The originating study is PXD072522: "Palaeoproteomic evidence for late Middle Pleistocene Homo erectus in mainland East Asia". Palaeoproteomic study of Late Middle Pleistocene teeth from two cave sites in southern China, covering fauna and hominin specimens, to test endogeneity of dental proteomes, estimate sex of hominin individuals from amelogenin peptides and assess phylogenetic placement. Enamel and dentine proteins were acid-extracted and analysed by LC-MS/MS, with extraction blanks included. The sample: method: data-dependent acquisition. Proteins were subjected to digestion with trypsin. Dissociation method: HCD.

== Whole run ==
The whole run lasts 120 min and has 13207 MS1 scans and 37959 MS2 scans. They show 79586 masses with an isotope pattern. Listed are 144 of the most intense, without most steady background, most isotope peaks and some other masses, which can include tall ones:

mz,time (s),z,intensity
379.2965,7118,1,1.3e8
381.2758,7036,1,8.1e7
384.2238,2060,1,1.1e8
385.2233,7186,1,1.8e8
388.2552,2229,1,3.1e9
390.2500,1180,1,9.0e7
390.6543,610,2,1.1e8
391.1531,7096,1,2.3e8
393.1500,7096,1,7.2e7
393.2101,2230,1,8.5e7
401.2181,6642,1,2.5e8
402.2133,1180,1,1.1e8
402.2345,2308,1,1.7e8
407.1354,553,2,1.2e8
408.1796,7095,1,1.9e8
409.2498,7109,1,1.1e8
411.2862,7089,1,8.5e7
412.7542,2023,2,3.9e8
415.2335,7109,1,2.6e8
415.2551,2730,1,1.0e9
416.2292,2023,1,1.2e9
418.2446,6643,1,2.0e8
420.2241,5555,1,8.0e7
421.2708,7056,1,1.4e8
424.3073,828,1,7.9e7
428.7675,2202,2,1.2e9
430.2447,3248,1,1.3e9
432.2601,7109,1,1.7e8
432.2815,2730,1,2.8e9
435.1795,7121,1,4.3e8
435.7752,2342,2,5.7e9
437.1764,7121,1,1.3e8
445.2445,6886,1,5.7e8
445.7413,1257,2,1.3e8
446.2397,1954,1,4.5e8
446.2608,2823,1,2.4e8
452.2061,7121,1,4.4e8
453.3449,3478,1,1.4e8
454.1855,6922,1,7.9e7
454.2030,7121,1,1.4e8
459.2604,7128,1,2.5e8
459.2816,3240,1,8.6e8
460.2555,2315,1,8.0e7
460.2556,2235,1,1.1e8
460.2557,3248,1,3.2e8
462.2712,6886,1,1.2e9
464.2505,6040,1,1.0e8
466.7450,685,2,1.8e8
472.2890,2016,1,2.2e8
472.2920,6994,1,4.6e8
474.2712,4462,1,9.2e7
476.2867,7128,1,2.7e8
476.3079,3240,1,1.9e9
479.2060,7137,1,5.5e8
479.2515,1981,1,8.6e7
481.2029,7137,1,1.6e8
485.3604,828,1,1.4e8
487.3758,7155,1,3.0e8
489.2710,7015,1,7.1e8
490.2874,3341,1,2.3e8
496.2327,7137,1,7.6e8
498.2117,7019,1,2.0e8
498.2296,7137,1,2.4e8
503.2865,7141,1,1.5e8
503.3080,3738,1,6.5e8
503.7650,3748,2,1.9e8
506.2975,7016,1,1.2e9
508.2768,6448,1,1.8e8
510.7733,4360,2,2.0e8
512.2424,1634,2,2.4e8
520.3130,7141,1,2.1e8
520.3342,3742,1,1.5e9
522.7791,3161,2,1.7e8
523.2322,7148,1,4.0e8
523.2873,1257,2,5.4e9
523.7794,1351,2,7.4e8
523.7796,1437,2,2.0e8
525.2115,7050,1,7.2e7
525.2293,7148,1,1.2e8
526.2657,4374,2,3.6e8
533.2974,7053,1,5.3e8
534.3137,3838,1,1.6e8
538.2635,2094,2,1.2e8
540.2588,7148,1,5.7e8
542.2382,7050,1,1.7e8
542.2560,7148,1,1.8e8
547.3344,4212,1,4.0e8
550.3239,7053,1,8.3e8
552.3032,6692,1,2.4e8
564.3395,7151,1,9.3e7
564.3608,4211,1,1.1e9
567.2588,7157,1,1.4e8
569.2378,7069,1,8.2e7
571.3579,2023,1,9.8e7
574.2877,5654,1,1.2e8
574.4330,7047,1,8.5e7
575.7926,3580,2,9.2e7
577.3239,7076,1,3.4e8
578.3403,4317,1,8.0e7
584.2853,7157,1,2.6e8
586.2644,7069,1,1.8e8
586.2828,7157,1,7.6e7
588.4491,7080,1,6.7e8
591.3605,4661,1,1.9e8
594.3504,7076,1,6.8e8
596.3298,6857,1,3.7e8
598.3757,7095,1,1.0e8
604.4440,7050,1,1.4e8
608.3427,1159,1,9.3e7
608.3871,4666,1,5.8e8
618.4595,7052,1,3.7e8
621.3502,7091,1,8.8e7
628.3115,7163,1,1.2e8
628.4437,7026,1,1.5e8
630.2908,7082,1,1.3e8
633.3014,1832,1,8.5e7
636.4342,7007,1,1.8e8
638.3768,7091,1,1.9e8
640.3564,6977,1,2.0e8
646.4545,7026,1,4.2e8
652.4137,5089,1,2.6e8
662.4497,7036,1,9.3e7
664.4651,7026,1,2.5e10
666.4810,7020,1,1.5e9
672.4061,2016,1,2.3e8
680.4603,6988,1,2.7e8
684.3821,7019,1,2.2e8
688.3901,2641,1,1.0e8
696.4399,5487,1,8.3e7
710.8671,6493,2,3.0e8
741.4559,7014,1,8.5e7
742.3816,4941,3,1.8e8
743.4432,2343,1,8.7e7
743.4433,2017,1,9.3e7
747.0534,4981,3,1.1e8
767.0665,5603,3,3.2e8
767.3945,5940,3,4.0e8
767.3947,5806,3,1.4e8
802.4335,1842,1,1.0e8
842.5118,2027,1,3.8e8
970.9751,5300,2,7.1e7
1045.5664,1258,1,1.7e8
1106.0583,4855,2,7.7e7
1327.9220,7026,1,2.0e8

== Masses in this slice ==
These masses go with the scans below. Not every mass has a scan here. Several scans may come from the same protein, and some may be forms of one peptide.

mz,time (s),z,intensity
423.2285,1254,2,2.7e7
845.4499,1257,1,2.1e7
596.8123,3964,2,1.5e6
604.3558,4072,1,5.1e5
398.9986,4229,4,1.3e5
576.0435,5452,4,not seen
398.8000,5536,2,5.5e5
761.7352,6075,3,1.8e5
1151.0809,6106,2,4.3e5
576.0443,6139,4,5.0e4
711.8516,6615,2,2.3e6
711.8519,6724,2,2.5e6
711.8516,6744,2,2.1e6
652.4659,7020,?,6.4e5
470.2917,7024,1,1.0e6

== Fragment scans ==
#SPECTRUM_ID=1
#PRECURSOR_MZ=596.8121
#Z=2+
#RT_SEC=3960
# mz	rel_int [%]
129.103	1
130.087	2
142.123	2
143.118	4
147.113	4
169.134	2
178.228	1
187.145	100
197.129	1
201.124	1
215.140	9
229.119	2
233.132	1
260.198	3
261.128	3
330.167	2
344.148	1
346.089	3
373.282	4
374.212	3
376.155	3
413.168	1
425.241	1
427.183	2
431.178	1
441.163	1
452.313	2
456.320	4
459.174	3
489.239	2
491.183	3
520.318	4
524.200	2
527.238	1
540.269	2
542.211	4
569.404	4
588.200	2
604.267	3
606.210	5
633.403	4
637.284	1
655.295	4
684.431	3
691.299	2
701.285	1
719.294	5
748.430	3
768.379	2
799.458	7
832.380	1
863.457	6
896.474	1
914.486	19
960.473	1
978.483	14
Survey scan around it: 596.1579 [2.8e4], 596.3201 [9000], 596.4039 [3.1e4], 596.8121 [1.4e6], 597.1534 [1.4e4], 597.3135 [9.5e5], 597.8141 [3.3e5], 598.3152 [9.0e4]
Peptide candidates:
1. TLN[Deamidated]N[Deamidated]DIM[Oxidation]LIK (99%)
Source protein: Serine protease 1 (PRSS1, P07477, Homo sapiens)
Labelled peaks: y1 = 147.113, y2 = 260.198, y3 = 373.282, y4 = 520.318, y5 = 633.403, y6 = 748.430, y7 = 863.457, y8 = 978.483, b2 = 215.140, b3 = 330.167, y1-H2O = 129.103, y1-NH3 = 130.087, y4-CH4SO = 456.320, y5-CH4SO = 569.404, y6-CH4SO = 684.431, y7-CH4SO = 799.458, y8-CH4SO = 914.486, y8-H2O = 960.473, b2-H2O = 197.129, b4-H2O = 427.183, b5-H2O = 542.211, b6-H2O = 655.295, a2 = 187.145, int LN[Deamidated]-CO = 201.124, int LN[Deamidated] = 229.119, int IM[Oxidation]-CO = 233.132, int IM[Oxidation] = 261.128, int LN[Deamidated]N[Deamidated] = 344.148, int N[Deamidated]N[Deamidated]D = 346.089, int IM[Oxidation]L = 374.212, int DIM[Oxidation] = 376.155, int LN[Deamidated]N[Deamidated]D = 459.174, int DIM[Oxidation]L = 489.239, int N[Deamidated]DIM[Oxidation] = 491.183

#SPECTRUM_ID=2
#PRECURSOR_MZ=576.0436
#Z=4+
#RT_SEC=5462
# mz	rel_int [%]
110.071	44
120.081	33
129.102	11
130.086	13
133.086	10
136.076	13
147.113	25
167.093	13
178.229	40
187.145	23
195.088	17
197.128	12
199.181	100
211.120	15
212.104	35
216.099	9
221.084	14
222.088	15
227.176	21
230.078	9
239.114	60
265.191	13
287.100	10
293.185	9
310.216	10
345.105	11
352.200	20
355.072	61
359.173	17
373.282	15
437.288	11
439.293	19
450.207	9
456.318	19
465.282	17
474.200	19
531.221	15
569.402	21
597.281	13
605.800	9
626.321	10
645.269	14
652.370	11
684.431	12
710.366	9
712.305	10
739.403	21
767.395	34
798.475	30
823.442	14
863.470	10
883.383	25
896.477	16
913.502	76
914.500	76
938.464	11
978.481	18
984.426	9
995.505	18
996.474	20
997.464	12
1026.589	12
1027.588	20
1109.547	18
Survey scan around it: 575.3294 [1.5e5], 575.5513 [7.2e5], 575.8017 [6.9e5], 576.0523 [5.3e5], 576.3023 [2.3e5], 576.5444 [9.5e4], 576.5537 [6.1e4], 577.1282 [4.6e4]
Peptide candidates:
1. IITHPNFN[Deamidated]GNTLDN[Deamidated]DIM[Oxidation]LIK (90%)
Source protein: Trypsin (P00761, Sus scrofa), a common contaminant
Labelled peaks: y1 = 147.113, y3 = 373.282, y3^2 = 187.145, y7 = 863.470, y8 = 978.481, b2 = 227.176, b4 = 465.282, b7 = 823.442, b8 = 938.464, b9 = 995.505, b10 = 1109.547, b11^2 = 605.800, y1-H2O = 129.102, y1-NH3 = 130.086, y4-CH4SO = 456.318, y5-CH4SO = 569.402, y6-CH4SO = 684.431, b3-H2O = 310.216, b11-NH3^2 = 597.281, a2 = 199.181, a4 = 437.288, int N[Deamidated]GN = 287.100, int ITH = 352.200, int PNF = 359.173, int THPN = 450.207, int PNFN[Deamidated] = 474.200, int PNFN[Deamidated]G = 531.221, int PNFN[Deamidated]GN = 645.269, H immonium = 110.071, F immonium = 120.081

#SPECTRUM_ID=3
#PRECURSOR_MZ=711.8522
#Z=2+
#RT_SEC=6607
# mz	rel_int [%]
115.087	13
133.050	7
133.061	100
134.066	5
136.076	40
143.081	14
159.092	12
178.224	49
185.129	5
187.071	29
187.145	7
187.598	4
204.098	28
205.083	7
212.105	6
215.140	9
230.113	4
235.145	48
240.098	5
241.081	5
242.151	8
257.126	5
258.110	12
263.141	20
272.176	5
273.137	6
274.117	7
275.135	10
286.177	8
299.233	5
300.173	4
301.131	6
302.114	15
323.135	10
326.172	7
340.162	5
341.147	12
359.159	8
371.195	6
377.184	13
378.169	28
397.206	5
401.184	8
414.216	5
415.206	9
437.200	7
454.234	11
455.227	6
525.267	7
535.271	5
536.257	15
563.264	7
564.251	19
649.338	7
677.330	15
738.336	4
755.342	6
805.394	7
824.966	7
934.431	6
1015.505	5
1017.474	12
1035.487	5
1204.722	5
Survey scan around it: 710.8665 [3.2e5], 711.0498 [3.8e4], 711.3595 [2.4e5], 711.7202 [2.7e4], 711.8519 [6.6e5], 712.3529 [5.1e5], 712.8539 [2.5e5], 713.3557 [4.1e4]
Peptide candidates:
1. YVN[Deamidated]WIQQ[Deamidated]TIAAN (85%)
2. YVN[Deamidated]WIQ[Deamidated]QTIAAN (5%)
The fragments leave the site open.
Source protein: Trypsin (P00761, Sus scrofa), a common contaminant
Labelled peaks (first sequence): y1 = 133.061, y2 = 204.098, y3 = 275.135, b2 = 263.141, b3 = 378.169, b4 = 564.251, b5 = 677.330, b6 = 805.394, b7 = 934.431, b8 = 1035.487, y2-NH3 = 187.071, y3-H2O = 257.126, y3-NH3 = 258.110, y4-NH3 = 371.195, b8-H2O = 1017.474, a2 = 235.145, a5 = 649.338, int AA-CO = 115.087, int AA = 143.081, int IA = 185.129, int TI-CO = 187.145, int TI = 215.140, int IQ = 242.151, int WI-CO = 272.176, int N[Deamidated]W-CO = 274.117, int TIA = 286.177, int WI = 300.173, int N[Deamidated]W = 302.114, int QQ[Deamidated]T-H2O = 341.147, int QQ[Deamidated]T = 359.159, int VN[Deamidated]W = 401.184, Y immonium = 136.076, W immonium = 159.092, y1 M+1 = 134.066

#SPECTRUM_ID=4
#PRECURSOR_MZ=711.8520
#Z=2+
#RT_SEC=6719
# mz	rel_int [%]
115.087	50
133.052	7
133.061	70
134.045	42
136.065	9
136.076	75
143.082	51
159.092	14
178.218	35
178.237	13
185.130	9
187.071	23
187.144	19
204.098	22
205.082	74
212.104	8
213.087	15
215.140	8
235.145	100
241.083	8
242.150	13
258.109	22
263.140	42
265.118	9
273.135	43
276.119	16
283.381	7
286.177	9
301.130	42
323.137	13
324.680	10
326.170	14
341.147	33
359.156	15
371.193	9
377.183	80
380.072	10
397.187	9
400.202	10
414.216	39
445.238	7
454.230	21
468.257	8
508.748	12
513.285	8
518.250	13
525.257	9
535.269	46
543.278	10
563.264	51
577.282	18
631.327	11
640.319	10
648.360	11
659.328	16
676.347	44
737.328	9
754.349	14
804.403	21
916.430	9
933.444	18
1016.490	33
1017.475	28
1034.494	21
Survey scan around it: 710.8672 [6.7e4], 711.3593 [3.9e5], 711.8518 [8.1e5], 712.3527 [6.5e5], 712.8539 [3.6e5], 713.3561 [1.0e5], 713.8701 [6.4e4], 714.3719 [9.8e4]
Peptide candidates:
1. YVNWIQQ[Deamidated]TIAAN[Deamidated] (95%)
2. YVNWIQ[Deamidated]QTIAAN[Deamidated] (5%)
The fragments leave the site open.
Source protein: Trypsin (P00761, Sus scrofa), a common contaminant
Labelled peaks (first sequence): y1 = 134.045, y2 = 205.082, y3 = 276.119, b2 = 263.140, b3 = 377.183, b4 = 563.264, b5 = 676.347, b6 = 804.403, b7 = 933.444, b8 = 1034.494, y2-H2O = 187.071, y3-H2O = 258.109, y4-H2O = 371.193, b7-NH3 = 916.430, b8-H2O = 1016.490, b8-NH3 = 1017.475, a2 = 235.145, a4 = 535.269, int AA-CO = 115.087, int AA = 143.082, int IA = 185.130, int TI-CO = 187.144, int TI = 215.140, int IQ = 242.150, int NW-CO = 273.135, int TIA = 286.177, int NW = 301.130, int QQ[Deamidated]T-H2O = 341.147, int QQ[Deamidated]T = 359.156, int NWI = 414.216, int VNWI = 513.285, Y immonium = 136.076, W immonium = 159.092

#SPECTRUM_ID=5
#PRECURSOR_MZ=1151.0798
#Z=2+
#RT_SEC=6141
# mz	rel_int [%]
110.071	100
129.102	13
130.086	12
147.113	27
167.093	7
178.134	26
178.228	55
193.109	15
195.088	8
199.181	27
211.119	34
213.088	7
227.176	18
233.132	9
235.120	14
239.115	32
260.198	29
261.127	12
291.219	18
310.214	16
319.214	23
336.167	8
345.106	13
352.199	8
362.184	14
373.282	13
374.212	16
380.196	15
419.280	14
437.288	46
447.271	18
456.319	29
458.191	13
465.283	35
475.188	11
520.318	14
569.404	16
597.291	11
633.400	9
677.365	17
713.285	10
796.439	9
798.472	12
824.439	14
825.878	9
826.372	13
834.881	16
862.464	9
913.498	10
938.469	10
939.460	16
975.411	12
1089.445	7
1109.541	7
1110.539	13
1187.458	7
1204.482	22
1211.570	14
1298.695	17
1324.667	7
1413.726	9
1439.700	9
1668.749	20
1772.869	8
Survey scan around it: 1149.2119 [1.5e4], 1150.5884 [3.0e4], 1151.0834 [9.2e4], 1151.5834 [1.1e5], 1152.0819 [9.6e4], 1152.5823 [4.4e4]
The same neutral mass as scan 2, at another charge, but 11 min later. A modification may sit on another residue here, which would move the fragments between the two sites. Recurring here: scan 2's b2, b4, y1 and y3.
Peptide candidates:
1. IITHPN[Deamidated]FN[Deamidated]GNTLDNDIM[Oxidation]LIK (80%)
2. IITHPN[Deamidated]FNGN[Deamidated]TLDNDIM[Oxidation]LIK (15%)
The fragments leave the site open.
Source protein: Trypsin (P00761, Sus scrofa), a common contaminant
Labelled peaks (first sequence): y1 = 147.113, y2 = 260.198, y3 = 373.282, y4 = 520.318, y5 = 633.400, y7 = 862.464, b2 = 227.176, b4 = 465.283, b6 = 677.365, b7 = 824.439, b8 = 939.460, b10 = 1110.539, b11 = 1211.570, b12 = 1324.667, b13 = 1439.700, b15 = 1668.749, b15^2 = 834.881, y1-H2O = 129.102, y1-NH3 = 130.086, y4-CH4SO = 456.319, y5-CH4SO = 569.404, y7-CH4SO = 798.472, y8-CH4SO = 913.498, y12-CH4SO = 1298.695, y13-CH4SO = 1413.726, y16-CH4SO = 1772.869, b3-H2O = 310.214, b4-H2O = 447.271, b11-H2O^2 = 597.291, b15-H2O^2 = 825.878, b15-NH3^2 = 826.372, a2 = 199.181, a4 = 437.288, a7 = 796.439, int TH-CO = 211.119, int PN[Deamidated] = 213.088, int IM[Oxidation]-CO = 233.132, int HP = 235.120, int TH = 239.115, int IM[Oxidation] = 261.127, int THP = 336.167, int DND = 345.106, int ITH = 352.199, int IM[Oxidation]L = 374.212, int LDND = 458.191, H immonium = 110.071

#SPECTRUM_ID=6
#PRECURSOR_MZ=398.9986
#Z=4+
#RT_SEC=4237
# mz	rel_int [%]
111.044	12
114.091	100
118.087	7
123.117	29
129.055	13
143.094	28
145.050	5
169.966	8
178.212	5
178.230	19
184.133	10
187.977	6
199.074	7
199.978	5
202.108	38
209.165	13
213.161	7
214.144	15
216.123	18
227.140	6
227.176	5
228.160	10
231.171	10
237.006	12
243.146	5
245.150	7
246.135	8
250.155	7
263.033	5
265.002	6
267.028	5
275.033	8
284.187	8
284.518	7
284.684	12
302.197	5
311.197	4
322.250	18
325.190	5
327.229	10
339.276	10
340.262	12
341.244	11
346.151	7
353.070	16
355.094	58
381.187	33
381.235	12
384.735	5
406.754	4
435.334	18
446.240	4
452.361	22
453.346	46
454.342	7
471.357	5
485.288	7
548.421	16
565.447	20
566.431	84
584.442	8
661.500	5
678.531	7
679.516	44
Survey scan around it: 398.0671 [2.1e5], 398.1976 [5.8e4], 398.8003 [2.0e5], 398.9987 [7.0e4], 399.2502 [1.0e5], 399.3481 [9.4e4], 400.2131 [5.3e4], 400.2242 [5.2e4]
Peptide candidates: unassigned

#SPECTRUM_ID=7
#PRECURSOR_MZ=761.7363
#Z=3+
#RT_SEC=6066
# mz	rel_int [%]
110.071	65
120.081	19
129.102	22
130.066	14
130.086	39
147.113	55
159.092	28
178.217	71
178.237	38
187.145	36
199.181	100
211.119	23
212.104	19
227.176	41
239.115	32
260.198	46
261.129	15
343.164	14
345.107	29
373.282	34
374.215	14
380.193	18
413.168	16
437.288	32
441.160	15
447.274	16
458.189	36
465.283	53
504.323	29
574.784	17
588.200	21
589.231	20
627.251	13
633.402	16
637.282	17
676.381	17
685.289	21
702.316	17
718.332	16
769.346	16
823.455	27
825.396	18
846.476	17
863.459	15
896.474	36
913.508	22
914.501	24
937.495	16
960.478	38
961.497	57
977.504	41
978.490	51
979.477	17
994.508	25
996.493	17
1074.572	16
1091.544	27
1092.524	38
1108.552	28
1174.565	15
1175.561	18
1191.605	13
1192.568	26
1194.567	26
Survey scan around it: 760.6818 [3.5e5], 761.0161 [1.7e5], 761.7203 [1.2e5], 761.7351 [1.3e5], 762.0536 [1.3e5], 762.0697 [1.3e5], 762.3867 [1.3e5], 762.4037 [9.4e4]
Against scan 2, this peptide measures about 17.96 Da lighter. Recurring here: that scan's b2, b4, b7, y1, y3 and y3^2.
Peptide candidates:
1. IITHPNFNGNTLDNDIMLIK (99%)
Source protein: Trypsin (P00761, Sus scrofa), a common contaminant
Labelled peaks: y1 = 147.113, y2 = 260.198, y3 = 373.282, y3^2 = 187.145, y4 = 504.323, y7 = 846.476, y8 = 961.497, y17^2 = 978.490, b2 = 227.176, b4 = 465.283, b6 = 676.381, b7 = 823.455, b8 = 937.495, b9 = 994.508, b10 = 1108.552, y1-H2O = 129.102, y1-NH3 = 130.086, b4-H2O = 447.274, b11-H2O = 1191.605, b11-NH3 = 1192.568, a2 = 199.181, a4 = 437.288, int TH-CO = 211.119, int PN = 212.104, int TH = 239.115, int LDN = 343.164, int DND = 345.107, int LDND = 458.189, H immonium = 110.071, F immonium = 120.081

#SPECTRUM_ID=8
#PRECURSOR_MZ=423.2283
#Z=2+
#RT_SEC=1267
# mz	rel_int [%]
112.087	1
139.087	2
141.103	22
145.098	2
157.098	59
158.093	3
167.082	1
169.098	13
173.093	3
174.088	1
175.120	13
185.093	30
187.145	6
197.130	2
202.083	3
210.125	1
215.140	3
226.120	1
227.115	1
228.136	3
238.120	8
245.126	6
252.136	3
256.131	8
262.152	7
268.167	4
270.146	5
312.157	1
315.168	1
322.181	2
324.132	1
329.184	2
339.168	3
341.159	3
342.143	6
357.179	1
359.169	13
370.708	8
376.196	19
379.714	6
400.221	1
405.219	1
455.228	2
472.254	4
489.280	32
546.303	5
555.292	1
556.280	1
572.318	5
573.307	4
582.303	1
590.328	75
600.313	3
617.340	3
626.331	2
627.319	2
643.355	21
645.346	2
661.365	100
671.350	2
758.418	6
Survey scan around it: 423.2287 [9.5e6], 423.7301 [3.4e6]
Peptide candidates:
1. SPATNTVR (98%)
Source protein: Cartilage intermediate layer protein (CILP, G1L7Y1, Ailuropoda melanoleuca)
Labelled peaks: y1 = 175.120, y4 = 489.280, y5 = 590.328, y6 = 661.365, y7 = 758.418, y7^2 = 379.714, b2 = 185.093, b3 = 256.131, b4 = 357.179, y1-NH3 = 158.093, y4-NH3 = 472.254, y5-H2O = 572.318, y5-NH3 = 573.307, y6-H2O = 643.355, y6-H2O^2 = 322.181, y7-H2O^2 = 370.708, b2-H2O = 167.082, b3-H2O = 238.120, b4-H2O = 339.168, a2 = 157.098, a3 = 228.136, a4 = 329.184, int PA-CO = 141.103, int AT-CO = 145.098, int PA = 169.098, int AT = 173.093, int PAT-H2O = 252.136, int PAT = 270.146, int NTV = 315.168, R-NH3 immonium = 112.087

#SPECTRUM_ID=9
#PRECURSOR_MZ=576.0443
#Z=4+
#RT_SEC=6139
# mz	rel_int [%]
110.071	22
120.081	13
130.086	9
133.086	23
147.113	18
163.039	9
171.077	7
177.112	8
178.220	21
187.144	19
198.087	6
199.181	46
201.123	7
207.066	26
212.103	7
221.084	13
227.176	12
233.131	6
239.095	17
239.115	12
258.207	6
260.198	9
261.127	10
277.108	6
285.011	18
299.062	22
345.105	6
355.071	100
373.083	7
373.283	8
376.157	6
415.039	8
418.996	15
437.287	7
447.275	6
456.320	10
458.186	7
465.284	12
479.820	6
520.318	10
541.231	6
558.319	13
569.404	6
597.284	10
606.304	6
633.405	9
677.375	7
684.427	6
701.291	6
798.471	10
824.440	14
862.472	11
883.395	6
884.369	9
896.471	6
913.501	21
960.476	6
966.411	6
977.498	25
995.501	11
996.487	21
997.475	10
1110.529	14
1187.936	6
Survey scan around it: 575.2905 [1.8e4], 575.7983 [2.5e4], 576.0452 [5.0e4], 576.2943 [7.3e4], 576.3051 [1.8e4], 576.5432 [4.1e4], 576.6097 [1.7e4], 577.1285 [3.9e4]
Same precursor as scan 2, but 11 min later. A modification may sit on another residue here, which would move the fragments between the two sites. Recurring here: scan 2's b2, b4, y1, y3 and y3^2.
Peptide candidates:
1. IITHPN[Deamidated]FN[Deamidated]GNTLDNDIM[Oxidation]LIK (60%)
2. IITHPN[Deamidated]FNGN[Deamidated]TLDNDIM[Oxidation]LIK (25%)
3. IITHPNFN[Deamidated]GN[Deamidated]TLDNDIM[Oxidation]LIK (10%)
The fragments leave the site open.
Source protein: Trypsin (P00761, Sus scrofa), a common contaminant
Labelled peaks (first sequence): y1 = 147.113, y2 = 260.198, y3 = 373.283, y3^2 = 187.144, y4 = 520.318, y5 = 633.405, y7 = 862.472, y8 = 977.498, b2 = 227.176, b4 = 465.284, b6 = 677.375, b7 = 824.440, b9 = 996.487, b10 = 1110.529, y1-NH3 = 130.086, y4-CH4SO = 456.320, y5-CH4SO = 569.404, y6-CH4SO = 684.427, y7-CH4SO = 798.471, y8-CH4SO = 913.501, y8-NH3 = 960.476, b4-H2O = 447.275, b11-H2O^2 = 597.284, a2 = 199.181, a4 = 437.287, int DND = 345.105, int DIM[Oxidation] = 376.157, int LDND = 458.186, H immonium = 110.071, F immonium = 120.081

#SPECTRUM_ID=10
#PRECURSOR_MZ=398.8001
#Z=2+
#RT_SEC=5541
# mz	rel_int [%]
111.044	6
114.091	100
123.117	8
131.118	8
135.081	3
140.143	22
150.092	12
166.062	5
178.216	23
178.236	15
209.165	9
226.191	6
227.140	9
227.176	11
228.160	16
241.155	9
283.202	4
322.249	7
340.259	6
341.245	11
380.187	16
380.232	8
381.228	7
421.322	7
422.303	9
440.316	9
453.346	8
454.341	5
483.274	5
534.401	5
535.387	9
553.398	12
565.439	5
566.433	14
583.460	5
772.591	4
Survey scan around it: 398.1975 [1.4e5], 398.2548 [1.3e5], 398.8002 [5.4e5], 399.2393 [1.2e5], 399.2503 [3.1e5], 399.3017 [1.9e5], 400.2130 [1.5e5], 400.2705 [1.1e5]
Peptide candidates: unknown

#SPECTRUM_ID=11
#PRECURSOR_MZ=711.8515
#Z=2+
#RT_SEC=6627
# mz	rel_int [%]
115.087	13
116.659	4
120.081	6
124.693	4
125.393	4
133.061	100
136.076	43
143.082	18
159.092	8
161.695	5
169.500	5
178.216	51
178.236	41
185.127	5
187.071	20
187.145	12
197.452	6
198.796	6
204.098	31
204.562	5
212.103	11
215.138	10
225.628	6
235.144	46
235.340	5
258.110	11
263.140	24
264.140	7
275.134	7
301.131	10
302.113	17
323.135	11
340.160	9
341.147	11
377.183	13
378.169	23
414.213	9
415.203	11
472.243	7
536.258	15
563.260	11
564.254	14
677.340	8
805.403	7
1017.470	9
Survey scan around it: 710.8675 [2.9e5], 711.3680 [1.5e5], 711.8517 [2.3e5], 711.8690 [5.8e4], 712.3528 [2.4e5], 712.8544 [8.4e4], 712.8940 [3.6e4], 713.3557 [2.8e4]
The same precursor as scan 3 and at about the same time. Recurring here: scan 3's b2, b3, b4, b5, b6, y1, y2 and y3.
Peptide candidates:
1. YVN[Deamidated]WIQQ[Deamidated]TIAAN (70%)
2. YVN[Deamidated]WIQ[Deamidated]QTIAAN (20%)
3. YVNWIQ[Deamidated]Q[Deamidated]TIAAN (5%)
The fragments leave the site open.
Source protein: Trypsin (P00761, Sus scrofa), a common contaminant
Labelled peaks (first sequence): y1 = 133.061, y2 = 204.098, y3 = 275.134, b2 = 263.140, b3 = 378.169, b4 = 564.254, b5 = 677.340, b6 = 805.403, y2-NH3 = 187.071, y3-NH3 = 258.110, y5-NH3 = 472.243, b8-H2O = 1017.470, a2 = 235.144, int AA-CO = 115.087, int AA = 143.082, int TI-CO = 187.145, int TI = 215.138, int N[Deamidated]W = 302.113, Y immonium = 136.076, W immonium = 159.092

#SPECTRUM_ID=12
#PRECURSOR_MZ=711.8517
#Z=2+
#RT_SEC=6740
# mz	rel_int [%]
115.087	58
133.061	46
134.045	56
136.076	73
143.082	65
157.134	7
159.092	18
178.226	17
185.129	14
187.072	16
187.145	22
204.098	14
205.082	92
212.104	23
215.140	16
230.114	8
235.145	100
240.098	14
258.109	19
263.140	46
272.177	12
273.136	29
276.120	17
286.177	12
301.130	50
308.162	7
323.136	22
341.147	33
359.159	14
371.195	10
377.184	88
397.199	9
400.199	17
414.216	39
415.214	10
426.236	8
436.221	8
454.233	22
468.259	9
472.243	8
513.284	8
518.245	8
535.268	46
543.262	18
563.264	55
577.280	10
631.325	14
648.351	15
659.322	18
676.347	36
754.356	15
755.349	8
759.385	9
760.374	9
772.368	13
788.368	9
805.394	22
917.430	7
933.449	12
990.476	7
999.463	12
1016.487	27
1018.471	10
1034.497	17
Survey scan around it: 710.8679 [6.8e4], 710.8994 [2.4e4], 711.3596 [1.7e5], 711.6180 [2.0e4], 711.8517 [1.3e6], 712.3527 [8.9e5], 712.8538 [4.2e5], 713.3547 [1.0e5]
The same precursor as scan 4 and at about the same time. A modification may sit on another residue here, which would move the fragments between the two sites. Shared peaks include that scan's b3, b4, b5, b7, b8, y1, y2 and y3.
Peptide candidates:
1. YVNWIQ[Deamidated]QTIAAN[Deamidated] (95%)
Source protein: Trypsin (P00761, Sus scrofa), a common contaminant
Labelled peaks: y1 = 134.045, y2 = 205.082, y3 = 276.120, b2 = 263.140, b3 = 377.184, b4 = 563.264, b5 = 676.347, b6 = 805.394, b7 = 933.449, b8 = 1034.497, y2-H2O = 187.072, y3-H2O = 258.109, y4-H2O = 371.195, y5-H2O = 472.243, b5-NH3 = 659.322, b6-NH3 = 788.368, b8-H2O = 1016.487, a2 = 235.145, a4 = 535.268, a5 = 648.351, int AA-CO = 115.087, int AA = 143.082, int IA-CO = 157.134, int IA = 185.129, int TI-CO = 187.145, int QT-H2O = 212.104, int TI = 215.140, int QT = 230.114, int NW-CO = 273.136, int TIA = 286.177, int NW = 301.130, int Q[Deamidated]QT-H2O = 341.147, int Q[Deamidated]QT = 359.159, int VNW = 400.199, int NWI = 414.216, int VNWI = 513.284, Y immonium = 136.076, W immonium = 159.092

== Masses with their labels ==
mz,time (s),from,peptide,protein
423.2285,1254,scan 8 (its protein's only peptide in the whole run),SPATNTVR,CILP (rests on one peptide)
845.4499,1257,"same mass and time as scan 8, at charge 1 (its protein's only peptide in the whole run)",SPATNTVR,CILP (rests on one peptide)
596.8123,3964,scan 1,TLN[Deamidated]N[Deamidated]DIM[Oxidation]LIK,PRSS1
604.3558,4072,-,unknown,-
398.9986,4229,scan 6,unknown,-
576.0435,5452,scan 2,IITHPNFN[Deamidated]GNTLDN[Deamidated]DIM[Oxidation]LIK,"Trypsin (P00761) of Sus scrofa, a contaminant"
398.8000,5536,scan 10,unknown,-
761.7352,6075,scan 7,IITHPNFNGNTLDNDIMLIK,"Trypsin (P00761) of Sus scrofa, a contaminant"
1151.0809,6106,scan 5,IITHPN[Deamidated]FN[Deamidated]GNTLDNDIM[Oxidation]LIK (site uncertain),"Trypsin (P00761) of Sus scrofa, a contaminant"
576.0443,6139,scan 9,IITHPN[Deamidated]FN[Deamidated]GNTLDNDIM[Oxidation]LIK (site uncertain),"Trypsin (P00761) of Sus scrofa, a contaminant"
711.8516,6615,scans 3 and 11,YVN[Deamidated]WIQQ[Deamidated]TIAAN (site uncertain),"Trypsin (P00761) of Sus scrofa, a contaminant"
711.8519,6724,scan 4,YVNWIQQ[Deamidated]TIAAN[Deamidated] (site uncertain),"Trypsin (P00761) of Sus scrofa, a contaminant"
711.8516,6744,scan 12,YVNWIQ[Deamidated]QTIAAN[Deamidated],"Trypsin (P00761) of Sus scrofa, a contaminant"
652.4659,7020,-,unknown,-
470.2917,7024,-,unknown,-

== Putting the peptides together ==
- Scans 2, 3, 4, 5, 7, 9, 11 and 12: 2 peptides of Trypsin (P00761, Sus scrofa), a common contaminant. These scans cover residues 78-97 and 220-231 of its 231 residues.